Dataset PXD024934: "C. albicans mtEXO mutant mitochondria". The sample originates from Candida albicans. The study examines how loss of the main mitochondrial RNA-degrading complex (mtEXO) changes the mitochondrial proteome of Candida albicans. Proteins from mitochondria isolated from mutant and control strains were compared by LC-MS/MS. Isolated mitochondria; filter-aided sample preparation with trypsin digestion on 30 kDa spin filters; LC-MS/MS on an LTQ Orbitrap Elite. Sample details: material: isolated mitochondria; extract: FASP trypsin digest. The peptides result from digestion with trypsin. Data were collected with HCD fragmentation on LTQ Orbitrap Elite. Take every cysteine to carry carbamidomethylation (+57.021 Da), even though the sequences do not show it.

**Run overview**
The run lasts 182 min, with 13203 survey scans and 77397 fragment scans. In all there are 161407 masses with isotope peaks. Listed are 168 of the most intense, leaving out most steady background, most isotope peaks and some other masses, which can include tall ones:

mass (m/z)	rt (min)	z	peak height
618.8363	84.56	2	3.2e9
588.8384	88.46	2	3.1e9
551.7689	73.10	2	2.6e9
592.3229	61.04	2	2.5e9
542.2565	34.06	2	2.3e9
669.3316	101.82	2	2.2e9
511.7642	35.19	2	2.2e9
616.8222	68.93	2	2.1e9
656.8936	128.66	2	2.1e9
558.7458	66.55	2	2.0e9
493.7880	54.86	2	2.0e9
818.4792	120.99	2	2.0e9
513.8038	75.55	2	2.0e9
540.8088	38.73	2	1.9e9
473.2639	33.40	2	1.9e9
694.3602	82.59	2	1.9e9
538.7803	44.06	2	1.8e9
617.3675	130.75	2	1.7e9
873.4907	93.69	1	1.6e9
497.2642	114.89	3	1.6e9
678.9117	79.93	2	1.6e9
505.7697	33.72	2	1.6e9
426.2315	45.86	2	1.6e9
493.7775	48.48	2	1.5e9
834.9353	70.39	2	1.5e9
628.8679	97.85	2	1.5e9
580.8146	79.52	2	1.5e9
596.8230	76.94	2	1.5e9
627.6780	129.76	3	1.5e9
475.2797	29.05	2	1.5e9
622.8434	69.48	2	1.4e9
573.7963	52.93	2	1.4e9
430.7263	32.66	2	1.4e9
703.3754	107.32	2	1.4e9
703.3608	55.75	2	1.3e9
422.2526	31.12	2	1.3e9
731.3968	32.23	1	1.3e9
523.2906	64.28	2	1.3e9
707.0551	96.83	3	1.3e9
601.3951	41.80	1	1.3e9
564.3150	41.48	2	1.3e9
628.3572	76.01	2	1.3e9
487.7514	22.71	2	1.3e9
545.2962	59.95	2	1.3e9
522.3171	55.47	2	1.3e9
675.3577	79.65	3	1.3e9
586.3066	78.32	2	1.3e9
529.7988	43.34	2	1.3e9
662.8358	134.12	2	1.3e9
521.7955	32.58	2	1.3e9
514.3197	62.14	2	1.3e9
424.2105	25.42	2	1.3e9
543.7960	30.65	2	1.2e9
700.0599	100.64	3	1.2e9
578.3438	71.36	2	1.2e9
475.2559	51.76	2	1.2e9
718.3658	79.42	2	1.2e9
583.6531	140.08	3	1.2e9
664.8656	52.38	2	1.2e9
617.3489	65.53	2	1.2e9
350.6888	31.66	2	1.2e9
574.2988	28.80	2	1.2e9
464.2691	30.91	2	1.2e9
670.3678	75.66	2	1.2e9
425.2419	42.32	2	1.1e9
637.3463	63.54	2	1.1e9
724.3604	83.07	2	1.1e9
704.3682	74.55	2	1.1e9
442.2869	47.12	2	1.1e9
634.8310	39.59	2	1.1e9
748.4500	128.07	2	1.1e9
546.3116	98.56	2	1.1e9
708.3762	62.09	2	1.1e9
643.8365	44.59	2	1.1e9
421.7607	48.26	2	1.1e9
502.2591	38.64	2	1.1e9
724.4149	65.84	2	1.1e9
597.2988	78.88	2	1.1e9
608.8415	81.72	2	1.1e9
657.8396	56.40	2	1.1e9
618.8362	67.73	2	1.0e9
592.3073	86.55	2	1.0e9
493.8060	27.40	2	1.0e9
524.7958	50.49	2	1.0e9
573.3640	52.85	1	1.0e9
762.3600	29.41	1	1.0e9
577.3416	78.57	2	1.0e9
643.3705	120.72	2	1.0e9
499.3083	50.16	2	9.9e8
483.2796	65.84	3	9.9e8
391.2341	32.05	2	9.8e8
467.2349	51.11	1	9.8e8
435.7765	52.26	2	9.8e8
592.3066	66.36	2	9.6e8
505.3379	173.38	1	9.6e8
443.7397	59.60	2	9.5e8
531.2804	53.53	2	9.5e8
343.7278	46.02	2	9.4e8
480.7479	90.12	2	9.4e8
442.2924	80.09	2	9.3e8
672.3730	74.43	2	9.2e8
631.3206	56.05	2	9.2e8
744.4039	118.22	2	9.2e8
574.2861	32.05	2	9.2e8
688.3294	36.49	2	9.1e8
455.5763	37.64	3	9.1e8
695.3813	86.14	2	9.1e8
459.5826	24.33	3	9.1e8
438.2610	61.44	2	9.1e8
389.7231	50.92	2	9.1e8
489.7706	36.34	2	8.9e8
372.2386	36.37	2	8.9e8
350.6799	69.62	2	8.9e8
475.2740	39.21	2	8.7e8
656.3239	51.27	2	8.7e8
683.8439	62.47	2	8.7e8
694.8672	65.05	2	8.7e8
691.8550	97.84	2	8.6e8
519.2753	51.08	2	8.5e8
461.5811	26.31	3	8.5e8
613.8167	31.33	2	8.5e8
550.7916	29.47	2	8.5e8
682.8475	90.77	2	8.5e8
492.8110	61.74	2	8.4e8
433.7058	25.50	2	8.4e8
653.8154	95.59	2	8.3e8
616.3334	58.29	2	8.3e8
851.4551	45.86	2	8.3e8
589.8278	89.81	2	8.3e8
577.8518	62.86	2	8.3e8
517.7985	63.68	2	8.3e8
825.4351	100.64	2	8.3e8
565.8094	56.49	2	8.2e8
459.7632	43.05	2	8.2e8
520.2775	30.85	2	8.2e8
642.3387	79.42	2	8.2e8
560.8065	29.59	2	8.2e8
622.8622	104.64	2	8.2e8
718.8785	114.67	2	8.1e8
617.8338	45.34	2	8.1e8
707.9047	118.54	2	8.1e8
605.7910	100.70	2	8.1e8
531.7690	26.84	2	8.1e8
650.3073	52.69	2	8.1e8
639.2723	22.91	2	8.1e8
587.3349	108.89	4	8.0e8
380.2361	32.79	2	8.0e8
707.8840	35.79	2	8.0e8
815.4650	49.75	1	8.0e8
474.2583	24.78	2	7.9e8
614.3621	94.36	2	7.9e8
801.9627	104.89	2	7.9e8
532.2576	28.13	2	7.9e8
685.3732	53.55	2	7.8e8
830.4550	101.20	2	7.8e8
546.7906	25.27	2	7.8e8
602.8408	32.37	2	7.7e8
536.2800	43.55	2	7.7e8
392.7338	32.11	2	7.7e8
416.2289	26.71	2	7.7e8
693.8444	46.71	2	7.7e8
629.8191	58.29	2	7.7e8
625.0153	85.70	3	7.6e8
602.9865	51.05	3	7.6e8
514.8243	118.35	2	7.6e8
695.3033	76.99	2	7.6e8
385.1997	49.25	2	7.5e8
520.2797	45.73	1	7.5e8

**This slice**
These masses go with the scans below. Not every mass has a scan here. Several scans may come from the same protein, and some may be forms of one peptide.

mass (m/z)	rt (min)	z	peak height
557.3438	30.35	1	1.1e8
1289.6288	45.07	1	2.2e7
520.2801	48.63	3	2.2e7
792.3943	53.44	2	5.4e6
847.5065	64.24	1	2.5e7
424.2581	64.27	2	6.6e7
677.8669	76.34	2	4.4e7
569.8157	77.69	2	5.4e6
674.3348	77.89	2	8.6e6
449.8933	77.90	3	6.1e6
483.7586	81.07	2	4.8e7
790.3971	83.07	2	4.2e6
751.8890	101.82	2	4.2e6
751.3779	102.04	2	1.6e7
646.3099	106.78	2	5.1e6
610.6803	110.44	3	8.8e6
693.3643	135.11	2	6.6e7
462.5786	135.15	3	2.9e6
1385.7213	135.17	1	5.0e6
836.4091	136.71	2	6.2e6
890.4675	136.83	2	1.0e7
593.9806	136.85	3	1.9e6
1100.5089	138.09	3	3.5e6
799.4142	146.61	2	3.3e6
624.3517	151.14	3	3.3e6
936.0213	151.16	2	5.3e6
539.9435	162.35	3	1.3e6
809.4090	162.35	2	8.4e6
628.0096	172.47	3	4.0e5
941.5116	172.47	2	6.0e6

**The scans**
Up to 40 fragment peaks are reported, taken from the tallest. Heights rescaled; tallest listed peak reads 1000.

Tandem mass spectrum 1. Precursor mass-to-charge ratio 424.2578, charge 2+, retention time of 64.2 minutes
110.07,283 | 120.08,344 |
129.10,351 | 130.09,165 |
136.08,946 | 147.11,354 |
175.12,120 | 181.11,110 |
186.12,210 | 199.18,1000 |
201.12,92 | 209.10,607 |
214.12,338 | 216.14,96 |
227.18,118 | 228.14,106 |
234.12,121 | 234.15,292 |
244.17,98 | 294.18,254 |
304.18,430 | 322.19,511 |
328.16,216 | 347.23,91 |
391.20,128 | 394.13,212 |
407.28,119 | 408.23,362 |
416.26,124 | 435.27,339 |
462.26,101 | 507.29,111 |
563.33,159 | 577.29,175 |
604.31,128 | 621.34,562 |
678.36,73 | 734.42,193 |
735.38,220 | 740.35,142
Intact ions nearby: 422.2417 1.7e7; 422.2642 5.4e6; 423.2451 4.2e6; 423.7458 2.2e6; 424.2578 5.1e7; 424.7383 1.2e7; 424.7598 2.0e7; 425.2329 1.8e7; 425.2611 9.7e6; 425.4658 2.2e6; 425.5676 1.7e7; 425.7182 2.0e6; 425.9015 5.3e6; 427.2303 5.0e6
What each peak is: a2 (199.18), y5 (621.34), y3 (408.23), y1 (147.11), y1-18 (129.10), imm(F) (120.08), y2 (294.18), int NVN (328.16), y6 (734.42), y1-17 (130.09), y3-17 (391.20), y5-17 (604.31), b2 (227.18), y4 (507.29)
Rank 1: LINVNFK
P(correct): 0.99
From: Ssh1p (SSH1, A0A1D8PDL0)
Looks chimeric with: HALIVYDDLSK (3+, m/z 425.23): b2 (209.10), y2 (234.15), b3 (322.19), y3 (347.23), b4 (435.27), y4 (462.26), y5 (577.29), y6 (740.35)

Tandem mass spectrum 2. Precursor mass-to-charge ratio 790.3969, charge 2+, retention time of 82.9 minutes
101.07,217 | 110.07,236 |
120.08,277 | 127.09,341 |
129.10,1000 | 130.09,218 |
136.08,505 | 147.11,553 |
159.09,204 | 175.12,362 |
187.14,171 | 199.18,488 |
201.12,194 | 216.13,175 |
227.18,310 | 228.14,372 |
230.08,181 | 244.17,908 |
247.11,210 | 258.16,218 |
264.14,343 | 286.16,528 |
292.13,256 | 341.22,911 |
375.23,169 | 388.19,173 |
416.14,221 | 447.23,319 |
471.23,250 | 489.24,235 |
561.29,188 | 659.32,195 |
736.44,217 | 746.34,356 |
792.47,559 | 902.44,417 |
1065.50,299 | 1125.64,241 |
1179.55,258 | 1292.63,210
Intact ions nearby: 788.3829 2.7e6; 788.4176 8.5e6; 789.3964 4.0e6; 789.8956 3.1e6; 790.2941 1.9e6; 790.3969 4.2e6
What each peak is: y1-18 (129.10), y1 (147.11), y1-17 (130.09), b2 (216.13)
Rank 1: SKDLSDLVDLGSSDK selected as M+1
P(correct): 0.20
Other contenders: DLCERNTATRTNK selected as M+1 0.10
More than one peptide fits the precursor and some of the fragments.
From: Alpha-1,2-mannosyltransferase MNN2 (MNN2, Q59WF4), if the peptide is right

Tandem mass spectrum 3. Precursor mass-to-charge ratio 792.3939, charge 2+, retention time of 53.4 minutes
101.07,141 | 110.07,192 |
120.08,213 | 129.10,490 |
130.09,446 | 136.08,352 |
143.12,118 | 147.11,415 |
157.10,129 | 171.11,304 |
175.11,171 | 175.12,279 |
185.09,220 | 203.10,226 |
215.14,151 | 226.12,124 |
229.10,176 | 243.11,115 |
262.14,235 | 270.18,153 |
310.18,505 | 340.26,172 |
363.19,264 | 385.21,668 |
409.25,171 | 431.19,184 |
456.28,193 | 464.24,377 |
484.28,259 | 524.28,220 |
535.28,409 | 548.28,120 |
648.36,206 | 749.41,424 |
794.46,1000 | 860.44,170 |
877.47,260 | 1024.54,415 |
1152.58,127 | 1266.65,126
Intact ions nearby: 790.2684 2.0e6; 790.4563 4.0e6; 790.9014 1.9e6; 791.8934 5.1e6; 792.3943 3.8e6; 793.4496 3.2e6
What each peak is: y1-18 (129.10), y1-17 (130.09), y7 (749.41), y9 (1024.54), y1 (147.11), y5 (535.28), y4 (464.24), y3 (363.19), y8 (877.47), y2 (262.14), b2 (203.10), b2-18 (185.09), imm(F) (120.08), y6 (648.36), b4 (431.19), int NN (229.10), a2 (175.11), y8-17 (860.44), int TL (215.14), imm(Q) (101.07), y11 (1266.65), int NQ (243.11)
Rank 1: TTNNQFQTLATTDK selected as M+1
P(correct): 0.99
From: Vid27p (VID27, A0A1D8PP94)

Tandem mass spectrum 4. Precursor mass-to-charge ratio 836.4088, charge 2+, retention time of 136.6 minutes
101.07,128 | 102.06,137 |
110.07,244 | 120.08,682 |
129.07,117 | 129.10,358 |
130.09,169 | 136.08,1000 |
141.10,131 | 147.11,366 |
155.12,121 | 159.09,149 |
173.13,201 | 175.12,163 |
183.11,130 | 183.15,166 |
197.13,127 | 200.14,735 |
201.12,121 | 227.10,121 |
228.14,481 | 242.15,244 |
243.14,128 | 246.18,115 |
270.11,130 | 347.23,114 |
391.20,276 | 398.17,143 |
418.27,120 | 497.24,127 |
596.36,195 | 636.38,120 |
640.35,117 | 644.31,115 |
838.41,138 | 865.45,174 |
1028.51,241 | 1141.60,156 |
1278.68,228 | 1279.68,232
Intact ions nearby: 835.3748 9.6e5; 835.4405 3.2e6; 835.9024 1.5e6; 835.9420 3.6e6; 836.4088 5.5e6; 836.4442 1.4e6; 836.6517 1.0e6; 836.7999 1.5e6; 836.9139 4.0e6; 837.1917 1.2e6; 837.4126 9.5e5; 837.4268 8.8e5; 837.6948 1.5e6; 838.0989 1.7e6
What each peak is: imm(Y) (136.08), imm(F) (120.08), y1 (147.11), y1-18 (129.10), int LYN (391.20), b3 (242.15), y9 (1028.51), int SI-28 (173.13), y8 (865.45), y1-17 (130.09), y10 (1141.60), imm(E) (102.06), int SI-18 (183.11), int IE (243.14), a2 (101.07), int SI (201.12), y4 (418.27), y6 (636.38), b2 (129.07), b6 (644.31), y3 (347.23)
Rank 1: GAIECLYNDAFASIK
P(correct): 0.99
From: Vid27p (VID27, A0A1D8PP94)

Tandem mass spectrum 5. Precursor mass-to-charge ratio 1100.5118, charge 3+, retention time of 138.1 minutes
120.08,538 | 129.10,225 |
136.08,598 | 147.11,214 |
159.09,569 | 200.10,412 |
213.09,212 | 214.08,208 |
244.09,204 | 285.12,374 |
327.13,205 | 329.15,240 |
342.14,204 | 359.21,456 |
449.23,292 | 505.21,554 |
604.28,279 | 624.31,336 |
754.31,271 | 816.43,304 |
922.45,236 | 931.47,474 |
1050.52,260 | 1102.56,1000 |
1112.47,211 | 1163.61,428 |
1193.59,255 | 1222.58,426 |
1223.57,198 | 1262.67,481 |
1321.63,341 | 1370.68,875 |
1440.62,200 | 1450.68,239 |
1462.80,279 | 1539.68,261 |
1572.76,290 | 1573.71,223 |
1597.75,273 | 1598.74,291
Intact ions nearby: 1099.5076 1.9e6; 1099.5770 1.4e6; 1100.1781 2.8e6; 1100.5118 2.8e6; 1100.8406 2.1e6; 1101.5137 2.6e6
What each peak is: y12 (1370.68), imm(W) (159.09), imm(F) (120.08), y8 (931.47), y3 (359.21), b2 (200.10), y7 (816.43), y14 (1572.76), b14 (1539.68), b3 (329.15), int PDN (327.13), int EGG (244.09), b13 (1440.62)
Rank 1: AQEVPHEGGFCDLVWSDPDNIDTWAVSPR selected as M+2
P(correct): 0.90
From: Serine/threonine-protein phosphatase SIT4 (SIT4, Q59KY8)

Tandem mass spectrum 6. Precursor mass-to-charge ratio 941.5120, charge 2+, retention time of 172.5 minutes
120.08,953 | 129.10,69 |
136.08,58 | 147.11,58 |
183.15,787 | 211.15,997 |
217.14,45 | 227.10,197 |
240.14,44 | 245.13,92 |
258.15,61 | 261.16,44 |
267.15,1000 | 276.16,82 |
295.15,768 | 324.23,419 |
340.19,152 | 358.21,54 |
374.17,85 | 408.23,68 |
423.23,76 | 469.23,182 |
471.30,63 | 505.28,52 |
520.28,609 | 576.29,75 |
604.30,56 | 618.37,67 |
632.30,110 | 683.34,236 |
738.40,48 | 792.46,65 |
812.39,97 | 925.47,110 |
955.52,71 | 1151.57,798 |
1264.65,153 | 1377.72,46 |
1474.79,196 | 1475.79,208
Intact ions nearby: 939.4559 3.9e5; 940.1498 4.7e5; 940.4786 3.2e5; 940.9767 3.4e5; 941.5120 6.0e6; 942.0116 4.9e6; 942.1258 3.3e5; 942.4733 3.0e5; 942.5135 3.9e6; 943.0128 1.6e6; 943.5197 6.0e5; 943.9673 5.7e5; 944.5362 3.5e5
What each peak is: a2 (267.15), int LP (211.15), imm(F) (120.08), y9 (1151.57), int LP-28 (183.15), b2 (295.15), y4 (520.28), int LPI (324.23), y5 (683.34), y12+i (1475.79), int PE (227.10), y12 (1474.79), int PEIE (469.23), y10 (1264.65), int LPE (340.19), y7 (925.47), int PEIEY (632.30), y6 (812.39), int PF (245.13), int PFE (374.17), y2 (276.16), y3 (423.23), y9^2 (576.29), y1-18 (129.10), b3 (408.23), b5 (618.37), int FLPI (471.30), y2-18 (258.15), y1 (147.11), imm(Y) (136.08), int FLP (358.21), b4 (505.28), int PF-28 (217.14), int FL (261.16)
Rank 1: FFLPILPEIEYPFEK
P(correct): 0.99
From: Ssh1p (SSH1, A0A1D8PDL0)

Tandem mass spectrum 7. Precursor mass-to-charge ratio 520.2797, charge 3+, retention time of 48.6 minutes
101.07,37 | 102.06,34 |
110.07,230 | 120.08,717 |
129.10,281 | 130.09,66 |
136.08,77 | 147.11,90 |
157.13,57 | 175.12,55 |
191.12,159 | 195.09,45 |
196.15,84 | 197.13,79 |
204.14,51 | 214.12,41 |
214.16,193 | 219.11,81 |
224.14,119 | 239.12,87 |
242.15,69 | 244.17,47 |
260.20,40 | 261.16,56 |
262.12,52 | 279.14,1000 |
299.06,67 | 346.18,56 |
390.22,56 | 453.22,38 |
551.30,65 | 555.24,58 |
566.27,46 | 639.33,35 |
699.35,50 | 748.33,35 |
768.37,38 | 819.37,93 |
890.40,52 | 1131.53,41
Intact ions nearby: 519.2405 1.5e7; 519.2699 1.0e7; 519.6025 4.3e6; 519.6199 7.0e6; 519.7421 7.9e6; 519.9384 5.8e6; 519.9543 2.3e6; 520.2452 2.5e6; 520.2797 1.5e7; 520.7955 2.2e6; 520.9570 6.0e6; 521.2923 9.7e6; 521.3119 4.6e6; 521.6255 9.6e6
What each peak is: imm(H) (110.07), imm(Y) (136.08), a2 (157.13), y1 (175.12), y9^2 (566.27), y9 (1131.53), y6 (768.37), y7^2 (453.22), y5 (639.33), imm(E) (102.06)
Rank 1: LALKPEHEAYMVR selected as M+2
P(correct): 0.65
Other contenders: QIDLENTKNDQIK 0.05
More than one peptide fits the precursor and some of the fragments.
From: Vid27p (VID27, A0A1D8PP94), if the peptide is right

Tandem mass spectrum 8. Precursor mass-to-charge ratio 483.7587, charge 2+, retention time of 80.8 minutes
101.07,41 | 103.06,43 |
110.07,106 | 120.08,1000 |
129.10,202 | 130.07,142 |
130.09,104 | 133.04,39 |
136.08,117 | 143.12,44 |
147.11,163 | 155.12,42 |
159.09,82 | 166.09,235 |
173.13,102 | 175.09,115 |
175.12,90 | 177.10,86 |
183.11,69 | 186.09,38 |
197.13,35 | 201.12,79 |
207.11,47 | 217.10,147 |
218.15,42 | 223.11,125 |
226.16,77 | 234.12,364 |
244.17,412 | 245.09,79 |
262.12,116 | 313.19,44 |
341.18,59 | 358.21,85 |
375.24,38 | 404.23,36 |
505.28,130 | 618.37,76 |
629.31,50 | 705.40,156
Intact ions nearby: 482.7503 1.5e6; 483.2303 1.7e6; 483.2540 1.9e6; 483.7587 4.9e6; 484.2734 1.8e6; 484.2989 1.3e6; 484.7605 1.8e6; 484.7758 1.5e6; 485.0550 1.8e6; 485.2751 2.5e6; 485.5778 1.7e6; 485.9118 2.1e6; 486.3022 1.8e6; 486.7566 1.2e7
What each peak is: imm(F) (120.08), y2 (244.17), a2 (234.12), y1-18 (129.10), y1 (147.11), y6 (705.40), y4 (505.28), b2 (262.12), y1-17 (130.09), int SI-28 (173.13), y3 (358.21), int SI (201.12), b2-17 (245.09), y2-18 (226.16), y5 (618.37), int SI-18 (183.11), y3-17 (341.18)
Rank 1: NFSIFNPK
P(correct): 0.99
From: Ssh1p (SSH1, A0A1D8PDL0)

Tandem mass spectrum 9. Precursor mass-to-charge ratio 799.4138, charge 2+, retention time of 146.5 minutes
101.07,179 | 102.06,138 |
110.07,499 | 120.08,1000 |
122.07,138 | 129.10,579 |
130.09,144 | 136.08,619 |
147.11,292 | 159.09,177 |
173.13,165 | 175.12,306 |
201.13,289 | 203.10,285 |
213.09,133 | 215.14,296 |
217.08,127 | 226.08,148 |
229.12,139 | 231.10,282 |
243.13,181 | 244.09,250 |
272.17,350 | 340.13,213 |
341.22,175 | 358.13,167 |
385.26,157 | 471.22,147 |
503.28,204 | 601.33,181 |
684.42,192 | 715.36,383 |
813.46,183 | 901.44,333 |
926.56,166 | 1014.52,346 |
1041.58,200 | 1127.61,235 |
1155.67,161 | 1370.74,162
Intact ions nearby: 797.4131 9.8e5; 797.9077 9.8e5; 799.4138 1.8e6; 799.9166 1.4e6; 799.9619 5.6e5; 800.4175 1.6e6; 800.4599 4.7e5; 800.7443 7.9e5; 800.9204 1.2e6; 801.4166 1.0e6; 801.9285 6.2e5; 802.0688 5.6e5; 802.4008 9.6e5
What each peak is: y6 (715.36), y8 (1014.52), y7 (901.44), y1 (175.12), b2 (244.09), y9 (1127.61), b3-18 (340.13), y4 (503.28), imm(W) (159.09), int NLL (341.22), b2-18 (226.08), b4 (471.22), a1 (102.06)
Rank 1: ENNLLLWPDAWAR
P(correct): 0.99
From: Alpha-1,2-mannosyltransferase MNN2 (MNN2, Q59WF4)

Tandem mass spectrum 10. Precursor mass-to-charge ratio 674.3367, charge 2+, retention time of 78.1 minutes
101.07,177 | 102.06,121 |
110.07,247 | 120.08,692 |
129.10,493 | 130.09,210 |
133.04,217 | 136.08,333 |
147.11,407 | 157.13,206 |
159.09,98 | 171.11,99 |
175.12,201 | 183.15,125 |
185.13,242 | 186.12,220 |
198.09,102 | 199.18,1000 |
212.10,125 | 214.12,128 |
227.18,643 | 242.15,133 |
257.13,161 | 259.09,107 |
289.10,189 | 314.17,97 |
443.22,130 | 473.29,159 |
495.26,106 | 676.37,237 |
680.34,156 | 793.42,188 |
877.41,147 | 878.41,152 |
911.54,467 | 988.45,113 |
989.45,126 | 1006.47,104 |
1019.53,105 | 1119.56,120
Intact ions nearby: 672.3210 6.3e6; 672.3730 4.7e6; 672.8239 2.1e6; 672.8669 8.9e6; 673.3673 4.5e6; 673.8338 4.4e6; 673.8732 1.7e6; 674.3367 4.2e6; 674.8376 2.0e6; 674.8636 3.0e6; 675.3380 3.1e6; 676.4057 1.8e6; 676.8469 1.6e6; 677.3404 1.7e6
What each peak is: imm(F) (120.08), y1-18 (129.10), y1 (147.11), imm(Y) (136.08), y1-17 (130.09), b2 (171.11)
Rank 1: LGFTNYFDKDK
P(correct): 0.60
Other contenders: GACM(+15.99)PLLDLGQR selected as M+1 0.10
More than one peptide fits the precursor and some of the fragments.
From: Vid27p (VID27, A0A1D8PP94), if the peptide is right
Looks chimeric with: LAEEIINAYQGK (2+, m/z 674.86): b2 (185.13), b4 (443.22), y4 (495.26), y6 (680.34), y7 (793.42)

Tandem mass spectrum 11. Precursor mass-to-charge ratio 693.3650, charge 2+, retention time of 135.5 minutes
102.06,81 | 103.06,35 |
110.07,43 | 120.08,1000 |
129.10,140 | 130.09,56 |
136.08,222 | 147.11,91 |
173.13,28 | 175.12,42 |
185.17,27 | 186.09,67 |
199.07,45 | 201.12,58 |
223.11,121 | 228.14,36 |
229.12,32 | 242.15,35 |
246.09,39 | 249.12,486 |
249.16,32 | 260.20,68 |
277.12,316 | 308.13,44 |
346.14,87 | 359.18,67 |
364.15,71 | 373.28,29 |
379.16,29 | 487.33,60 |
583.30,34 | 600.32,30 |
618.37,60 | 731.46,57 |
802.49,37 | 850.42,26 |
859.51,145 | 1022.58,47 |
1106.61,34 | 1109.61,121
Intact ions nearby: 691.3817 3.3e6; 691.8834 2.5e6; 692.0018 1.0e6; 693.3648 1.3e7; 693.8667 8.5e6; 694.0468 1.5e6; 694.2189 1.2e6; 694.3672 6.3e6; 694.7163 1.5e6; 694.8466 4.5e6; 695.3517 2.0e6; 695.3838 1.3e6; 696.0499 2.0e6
What each peak is: imm(F) (120.08), a2 (249.12), b2 (277.12), imm(Y) (136.08), y8 (859.51), y1-18 (129.10), y10 (1109.61), y1 (147.11), b3-18 (346.14), imm(E) (102.06), b3 (364.15), y2 (260.20), int LMN (359.18), y5 (618.37), y4 (487.33), y6 (731.46), y1-17 (130.09), y9 (1022.58), int SYG (308.13), int MN (246.09), y7 (802.49), int NL (228.14), int GAL (242.15), y3 (373.28), int SYGA (379.16)
Rank 1: FESYGALMNLIK
P(correct): 0.99
From: Ssh1p (SSH1, A0A1D8PDL0)

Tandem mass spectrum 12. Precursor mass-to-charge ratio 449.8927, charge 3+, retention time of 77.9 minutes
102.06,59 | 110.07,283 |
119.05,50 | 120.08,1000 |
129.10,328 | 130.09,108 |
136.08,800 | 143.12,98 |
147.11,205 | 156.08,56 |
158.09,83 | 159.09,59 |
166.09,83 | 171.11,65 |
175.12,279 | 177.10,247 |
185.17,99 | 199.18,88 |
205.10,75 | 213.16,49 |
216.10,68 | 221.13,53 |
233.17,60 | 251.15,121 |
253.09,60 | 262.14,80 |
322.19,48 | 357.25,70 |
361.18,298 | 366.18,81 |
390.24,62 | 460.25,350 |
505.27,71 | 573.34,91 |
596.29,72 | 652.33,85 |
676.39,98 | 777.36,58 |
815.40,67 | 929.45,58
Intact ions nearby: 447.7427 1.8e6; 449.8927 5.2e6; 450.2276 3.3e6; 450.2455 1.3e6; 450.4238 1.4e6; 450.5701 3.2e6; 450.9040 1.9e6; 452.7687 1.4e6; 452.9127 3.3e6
What each peak is: imm(F) (120.08), imm(Y) (136.08), y1-18 (129.10), int GF-28 (177.10), y1 (147.11), y1-17 (130.09), a2 (143.12), y5 (652.33), y2 (262.14), int GF (205.10), y4 (505.27), int TN (216.10), y6 (815.40), b2 (171.11), y3 (390.24), y7 (929.45)
Rank 1: LGFTNYFDKDK
P(correct): 0.99
From: Vid27p (VID27, A0A1D8PP94)
Looks chimeric with: LHDFTYLVGER (3+, m/z 450.57): y1 (175.12), b2 (251.15), y3 (361.18), b3 (366.18), y4 (460.25), y5 (573.34), b6 (777.36)

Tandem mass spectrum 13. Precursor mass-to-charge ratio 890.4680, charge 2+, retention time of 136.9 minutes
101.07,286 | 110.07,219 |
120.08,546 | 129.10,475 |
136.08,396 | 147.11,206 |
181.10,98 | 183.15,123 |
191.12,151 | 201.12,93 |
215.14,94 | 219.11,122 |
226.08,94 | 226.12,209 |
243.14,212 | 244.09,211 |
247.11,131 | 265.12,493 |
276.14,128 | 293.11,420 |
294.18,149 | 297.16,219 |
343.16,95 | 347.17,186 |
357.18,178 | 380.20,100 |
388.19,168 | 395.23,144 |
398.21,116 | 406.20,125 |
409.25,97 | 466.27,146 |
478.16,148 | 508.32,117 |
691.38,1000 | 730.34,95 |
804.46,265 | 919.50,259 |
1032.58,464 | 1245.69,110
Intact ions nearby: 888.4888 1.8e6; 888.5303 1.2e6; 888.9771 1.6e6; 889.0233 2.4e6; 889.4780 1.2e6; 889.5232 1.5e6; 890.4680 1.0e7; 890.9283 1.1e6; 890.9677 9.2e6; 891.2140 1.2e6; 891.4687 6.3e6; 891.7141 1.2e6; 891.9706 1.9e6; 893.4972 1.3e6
What each peak is: y6 (691.38), imm(F) (120.08), a2 (265.12), y1-18 (129.10), y9 (1032.58), b2 (293.11), imm(Y) (136.08), imm(Q) (101.07), y7 (804.46), y8 (919.50), int PQA (297.16), int LE (243.14), int EN (244.09), int PQ (226.12), y1 (147.11), int LEN (357.18), b3-18 (388.19), y2 (294.18), y4 (466.27), y3 (395.23), b3 (406.20), int PQAT (398.21), y11 (1245.69), int ENV (343.16), b6-18 (730.34), int LE-28 (215.14), int EN-18 (226.08)
Rank 1: EYLENVLDIPQATFK
P(correct): 0.99
From: Alpha-1,2-mannosyltransferase MNN2 (MNN2, Q59WF4)

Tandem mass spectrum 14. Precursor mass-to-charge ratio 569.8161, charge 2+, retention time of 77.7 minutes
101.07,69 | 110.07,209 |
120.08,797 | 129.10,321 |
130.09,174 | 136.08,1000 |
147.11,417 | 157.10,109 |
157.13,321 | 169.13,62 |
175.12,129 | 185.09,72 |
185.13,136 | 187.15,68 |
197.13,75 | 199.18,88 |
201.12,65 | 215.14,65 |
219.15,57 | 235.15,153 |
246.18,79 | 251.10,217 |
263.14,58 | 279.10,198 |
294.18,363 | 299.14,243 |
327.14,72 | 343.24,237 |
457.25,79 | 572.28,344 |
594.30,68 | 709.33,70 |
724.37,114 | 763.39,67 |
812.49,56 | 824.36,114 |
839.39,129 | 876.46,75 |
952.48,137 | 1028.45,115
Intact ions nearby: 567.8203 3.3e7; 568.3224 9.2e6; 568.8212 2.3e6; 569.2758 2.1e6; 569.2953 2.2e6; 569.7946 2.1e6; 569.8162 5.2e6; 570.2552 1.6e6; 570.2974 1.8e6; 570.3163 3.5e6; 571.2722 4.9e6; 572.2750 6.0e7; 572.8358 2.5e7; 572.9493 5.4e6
What each peak is: imm(Y) (136.08), y1 (147.11), y1-18 (129.10), a2 (299.14), y3 (343.24), y1-17 (130.09), y2 (246.18), b2 (327.14), y8 (812.49)
Rank 1: YYEIAGVPVK
P(correct): 0.65
From: Alpha-1,2-mannosyltransferase MNN2 (MNN2, Q59WF4), if the peptide is right

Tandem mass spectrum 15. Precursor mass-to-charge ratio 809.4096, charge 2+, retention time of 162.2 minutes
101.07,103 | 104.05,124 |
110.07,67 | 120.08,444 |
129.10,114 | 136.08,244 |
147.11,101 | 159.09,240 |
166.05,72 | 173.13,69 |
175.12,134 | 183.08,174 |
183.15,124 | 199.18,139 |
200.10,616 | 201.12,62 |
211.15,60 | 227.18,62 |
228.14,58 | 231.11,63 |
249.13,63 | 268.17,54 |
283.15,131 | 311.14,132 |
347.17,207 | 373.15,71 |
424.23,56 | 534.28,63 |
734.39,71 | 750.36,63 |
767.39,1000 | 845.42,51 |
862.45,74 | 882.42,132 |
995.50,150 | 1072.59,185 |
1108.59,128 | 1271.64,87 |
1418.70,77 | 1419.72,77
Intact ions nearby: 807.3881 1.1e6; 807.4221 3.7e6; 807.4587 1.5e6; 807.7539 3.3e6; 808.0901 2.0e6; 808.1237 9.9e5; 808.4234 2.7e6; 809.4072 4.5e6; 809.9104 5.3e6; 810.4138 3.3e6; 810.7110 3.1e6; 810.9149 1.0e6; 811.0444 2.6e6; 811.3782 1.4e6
What each peak is: y6 (767.39), b2 (200.10), imm(F) (120.08), imm(Y) (136.08), b3 (347.17), b2-17 (183.08), y8 (995.50), int LL-28 (199.18), y1 (175.12), y7 (882.42), int FY (311.14), int FY-28 (283.15), y9 (1108.59), imm(Q) (101.07), y10 (1271.64), y6-17 (750.36), int LL (227.18), int FYL (424.23)
Rank 1: AQFYLLDPFSNFR
P(correct): 0.99
From: Ssh1p (SSH1, A0A1D8PDL0)

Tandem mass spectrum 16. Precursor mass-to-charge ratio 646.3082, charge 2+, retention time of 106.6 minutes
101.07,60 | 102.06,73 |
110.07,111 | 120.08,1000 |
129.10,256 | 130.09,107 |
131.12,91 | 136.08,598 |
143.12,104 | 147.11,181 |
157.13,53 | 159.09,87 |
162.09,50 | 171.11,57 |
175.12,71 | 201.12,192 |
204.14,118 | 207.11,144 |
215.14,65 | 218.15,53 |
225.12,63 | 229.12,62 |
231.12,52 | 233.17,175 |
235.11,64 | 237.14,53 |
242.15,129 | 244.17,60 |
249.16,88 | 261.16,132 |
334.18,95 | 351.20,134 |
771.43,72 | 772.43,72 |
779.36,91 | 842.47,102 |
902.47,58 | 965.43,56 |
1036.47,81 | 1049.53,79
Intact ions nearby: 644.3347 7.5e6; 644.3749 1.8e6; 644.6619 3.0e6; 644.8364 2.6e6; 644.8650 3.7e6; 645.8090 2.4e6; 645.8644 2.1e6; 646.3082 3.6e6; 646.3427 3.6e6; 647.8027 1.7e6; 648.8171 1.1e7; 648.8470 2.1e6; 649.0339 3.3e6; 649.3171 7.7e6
What each peak is: imm(F) (120.08), y1-18 (129.10), y1 (147.11), a2 (207.11), y3 (351.20), y2 (204.14), y1-17 (130.09), y3-17 (334.18), b2 (235.11)
Rank 1: FSTDDNFLFGK selected as M+1
P(correct): 0.70
From: Alpha-1,2-mannosyltransferase MNN2 (MNN2, Q59WF4), if the peptide is right

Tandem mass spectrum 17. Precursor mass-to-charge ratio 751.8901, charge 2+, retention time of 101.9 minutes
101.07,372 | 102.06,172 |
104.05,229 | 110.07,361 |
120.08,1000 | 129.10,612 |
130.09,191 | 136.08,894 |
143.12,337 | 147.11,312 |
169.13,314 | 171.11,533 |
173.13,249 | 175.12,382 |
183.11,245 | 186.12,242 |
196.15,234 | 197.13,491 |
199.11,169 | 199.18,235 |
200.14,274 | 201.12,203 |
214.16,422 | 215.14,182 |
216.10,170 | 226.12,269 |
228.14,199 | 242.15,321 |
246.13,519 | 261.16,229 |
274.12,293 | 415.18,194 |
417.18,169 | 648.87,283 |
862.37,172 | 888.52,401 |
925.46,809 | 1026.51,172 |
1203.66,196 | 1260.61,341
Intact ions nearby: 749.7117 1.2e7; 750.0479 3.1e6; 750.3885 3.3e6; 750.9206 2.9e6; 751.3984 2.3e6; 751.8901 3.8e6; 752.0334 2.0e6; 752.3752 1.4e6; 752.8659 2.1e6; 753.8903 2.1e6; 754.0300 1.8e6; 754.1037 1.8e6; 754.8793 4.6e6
What each peak is: imm(F) (120.08), imm(Y) (136.08), y8 (925.46), a2 (214.16), y1 (175.12), a1 (101.07), y11 (1260.61), b2 (242.15), y9 (1026.51)
Rank 1: QLSFTPAYFNTGR selected as M+1
P(correct): 0.30
From: Vid27p (VID27, A0A1D8PP94), if the peptide is right

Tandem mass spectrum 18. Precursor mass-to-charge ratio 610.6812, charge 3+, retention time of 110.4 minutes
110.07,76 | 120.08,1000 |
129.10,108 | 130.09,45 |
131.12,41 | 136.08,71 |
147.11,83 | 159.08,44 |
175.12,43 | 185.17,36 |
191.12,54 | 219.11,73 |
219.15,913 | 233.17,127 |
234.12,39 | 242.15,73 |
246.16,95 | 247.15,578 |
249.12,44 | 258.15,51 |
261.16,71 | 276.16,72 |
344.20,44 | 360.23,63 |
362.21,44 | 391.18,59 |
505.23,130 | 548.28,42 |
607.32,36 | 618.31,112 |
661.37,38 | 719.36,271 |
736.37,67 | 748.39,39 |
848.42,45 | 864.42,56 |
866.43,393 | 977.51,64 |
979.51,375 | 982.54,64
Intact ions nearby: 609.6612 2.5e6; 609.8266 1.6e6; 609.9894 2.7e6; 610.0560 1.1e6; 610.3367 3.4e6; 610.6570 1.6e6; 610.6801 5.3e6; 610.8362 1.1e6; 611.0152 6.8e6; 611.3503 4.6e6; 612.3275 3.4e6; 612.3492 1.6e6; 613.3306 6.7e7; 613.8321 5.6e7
What each peak is: imm(F) (120.08), int DFEL (505.23), y1-18 (129.10), y1 (147.11), imm(H) (110.07), y1-17 (130.09), b2 (159.08), int TFI-18 (344.20), int TFI (362.21), y6 (748.39)
Rank 1: TGTFILHLAKPDFELK
P(correct): 0.60
From: Vid27p (VID27, A0A1D8PP94), if the peptide is right

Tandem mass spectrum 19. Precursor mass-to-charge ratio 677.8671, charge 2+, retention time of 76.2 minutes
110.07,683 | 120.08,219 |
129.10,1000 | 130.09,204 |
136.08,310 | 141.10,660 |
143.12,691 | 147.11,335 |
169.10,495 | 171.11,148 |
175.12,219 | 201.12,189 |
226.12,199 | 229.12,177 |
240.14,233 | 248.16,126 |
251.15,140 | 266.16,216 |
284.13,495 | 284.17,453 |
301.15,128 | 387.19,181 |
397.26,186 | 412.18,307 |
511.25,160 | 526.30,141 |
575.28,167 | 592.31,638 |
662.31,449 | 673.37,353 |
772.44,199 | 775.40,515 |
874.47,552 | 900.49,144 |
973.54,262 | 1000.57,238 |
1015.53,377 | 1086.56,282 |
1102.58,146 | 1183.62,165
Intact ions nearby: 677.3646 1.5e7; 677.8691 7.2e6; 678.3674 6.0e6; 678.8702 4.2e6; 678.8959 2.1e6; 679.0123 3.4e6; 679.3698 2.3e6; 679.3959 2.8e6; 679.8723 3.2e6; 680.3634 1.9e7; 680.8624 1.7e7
What each peak is: no assignments
Rank 1: none found

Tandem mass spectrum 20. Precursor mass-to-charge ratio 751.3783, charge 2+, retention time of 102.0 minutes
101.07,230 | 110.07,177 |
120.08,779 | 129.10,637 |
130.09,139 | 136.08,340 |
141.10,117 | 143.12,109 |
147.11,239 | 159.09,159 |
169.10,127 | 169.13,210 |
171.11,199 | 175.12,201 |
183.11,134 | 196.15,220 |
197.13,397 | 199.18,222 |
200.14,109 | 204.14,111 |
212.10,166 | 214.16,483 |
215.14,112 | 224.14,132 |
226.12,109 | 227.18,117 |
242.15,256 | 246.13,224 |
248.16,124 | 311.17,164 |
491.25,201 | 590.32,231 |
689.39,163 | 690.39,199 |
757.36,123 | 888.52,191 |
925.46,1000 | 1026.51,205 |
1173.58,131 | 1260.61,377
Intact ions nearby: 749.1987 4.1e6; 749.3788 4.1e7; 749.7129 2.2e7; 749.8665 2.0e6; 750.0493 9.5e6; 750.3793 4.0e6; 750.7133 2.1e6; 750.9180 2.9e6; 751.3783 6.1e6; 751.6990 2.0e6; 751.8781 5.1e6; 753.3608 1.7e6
What each peak is: y8 (925.46), imm(F) (120.08), a2 (214.16), y11 (1260.61), imm(Y) (136.08), b2 (242.15), a1 (101.07), y9 (1026.51), y1 (175.12), b3-18 (311.17), b2-18 (224.14), y10 (1173.58), int PA (169.10), y6 (757.36), int PA-28 (141.10)
Rank 1: QLSFTPAYFNTGR
P(correct): 0.99
From: Vid27p (VID27, A0A1D8PP94)

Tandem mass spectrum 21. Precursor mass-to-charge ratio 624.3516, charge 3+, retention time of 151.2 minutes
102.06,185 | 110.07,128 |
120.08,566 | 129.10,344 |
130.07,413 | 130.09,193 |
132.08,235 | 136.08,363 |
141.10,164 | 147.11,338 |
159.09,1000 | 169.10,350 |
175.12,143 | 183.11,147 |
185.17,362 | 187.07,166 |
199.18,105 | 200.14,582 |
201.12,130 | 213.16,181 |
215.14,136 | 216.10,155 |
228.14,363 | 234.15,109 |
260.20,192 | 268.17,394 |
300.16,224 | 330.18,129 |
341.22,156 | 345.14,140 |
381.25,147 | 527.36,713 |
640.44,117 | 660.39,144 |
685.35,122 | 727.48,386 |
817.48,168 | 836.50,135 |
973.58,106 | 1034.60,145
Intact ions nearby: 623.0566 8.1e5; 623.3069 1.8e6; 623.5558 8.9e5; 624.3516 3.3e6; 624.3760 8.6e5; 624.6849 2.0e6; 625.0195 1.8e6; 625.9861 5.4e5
What each peak is: imm(W) (159.09), y5 (527.36), a2 (200.14), int PAV (268.17), y7 (727.48), b2 (228.14), int VI-28 (185.17), int PA (169.10), y1-18 (129.10), y1 (147.11), y1-17 (130.09), y2 (260.20), imm(E) (102.06), int VI (213.16), int PA-28 (141.10), b3 (341.22), int TN (216.10), int SI-18 (183.11), int IPAV (381.25), int TNE (345.14), int LT (215.14), int SI (201.12), b6 (685.35), y6 (640.44)
Rank 1: NLLTNEVSSWSIPAVIK
P(correct): 0.99
From: Phosphatidate phosphatase (CAALFM_C301510WA, A0A1D8PJ98)

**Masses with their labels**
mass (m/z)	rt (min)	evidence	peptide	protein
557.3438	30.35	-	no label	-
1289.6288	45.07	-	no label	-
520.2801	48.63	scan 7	LALKPEHEAYMVR selected as M+2 (uncertain)	VID27, if the peptide is right
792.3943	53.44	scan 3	TTNNQFQTLATTDK selected as M+1	VID27
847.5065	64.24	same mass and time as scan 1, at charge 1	LINVNFK	SSH1
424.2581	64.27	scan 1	LINVNFK	SSH1
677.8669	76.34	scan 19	no label	-
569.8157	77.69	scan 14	YYEIAGVPVK (uncertain)	MNN2, if the peptide is right
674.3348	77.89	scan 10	LGFTNYFDKDK (uncertain)	VID27, if the peptide is right
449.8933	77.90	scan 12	LGFTNYFDKDK	VID27
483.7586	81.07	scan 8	NFSIFNPK	SSH1
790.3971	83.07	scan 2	SKDLSDLVDLGSSDK selected as M+1 (only a guess)	MNN2, if the peptide is right
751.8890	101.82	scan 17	QLSFTPAYFNTGR selected as M+1 (only a guess)	VID27, if the peptide is right
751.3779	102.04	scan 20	QLSFTPAYFNTGR	VID27
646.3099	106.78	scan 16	FSTDDNFLFGK selected as M+1 (uncertain)	MNN2, if the peptide is right
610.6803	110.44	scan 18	TGTFILHLAKPDFELK (uncertain)	VID27, if the peptide is right
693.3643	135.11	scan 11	FESYGALMNLIK	SSH1
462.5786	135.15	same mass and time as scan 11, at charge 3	FESYGALMNLIK	SSH1
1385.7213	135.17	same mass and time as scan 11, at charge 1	FESYGALMNLIK	SSH1
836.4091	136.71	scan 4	GAIECLYNDAFASIK	VID27
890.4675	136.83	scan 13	EYLENVLDIPQATFK	MNN2
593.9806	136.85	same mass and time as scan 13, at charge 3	EYLENVLDIPQATFK	MNN2
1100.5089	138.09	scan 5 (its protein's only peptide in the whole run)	AQEVPHEGGFCDLVWSDPDNIDTWAVSPR selected as M+2	SIT4 (rests on one peptide)
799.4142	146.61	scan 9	ENNLLLWPDAWAR	MNN2
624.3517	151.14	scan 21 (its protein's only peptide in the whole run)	NLLTNEVSSWSIPAVIK	Phosphatidate phosphatase (A0A1D8PJ98) (rests on one peptide)
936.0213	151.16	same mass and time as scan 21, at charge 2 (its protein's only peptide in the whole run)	NLLTNEVSSWSIPAVIK	Phosphatidate phosphatase (A0A1D8PJ98) (rests on one peptide)
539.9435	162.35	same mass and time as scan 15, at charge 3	AQFYLLDPFSNFR	SSH1
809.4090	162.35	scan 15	AQFYLLDPFSNFR	SSH1
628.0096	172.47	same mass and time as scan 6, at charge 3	FFLPILPEIEYPFEK	SSH1
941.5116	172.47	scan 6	FFLPILPEIEYPFEK	SSH1

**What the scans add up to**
- Scans 1, 6, 8, 11 and 15: 5 peptides of Ssh1p (SSH1, A0A1D8PDL0). These scans cover residues 12-26, 57-69, 102-108 and 221-240 of its 499 residues.
- Scans 3, 4, 12 and 20: 4 peptides of Vid27p (VID27, A0A1D8PP94). These scans cover residues 35-49, 538-551, 621-631 and 656-668 of its 745 residues. Scans 7, 10, 17 and 18 may belong here too.
- Scans 9 and 13: 2 peptides of Alpha-1,2-mannosyltransferase MNN2 (MNN2, Q59WF4). These scans cover residues 132-146 and 302-314 of its 597 residues. Scans 2, 14 and 16 may belong here too.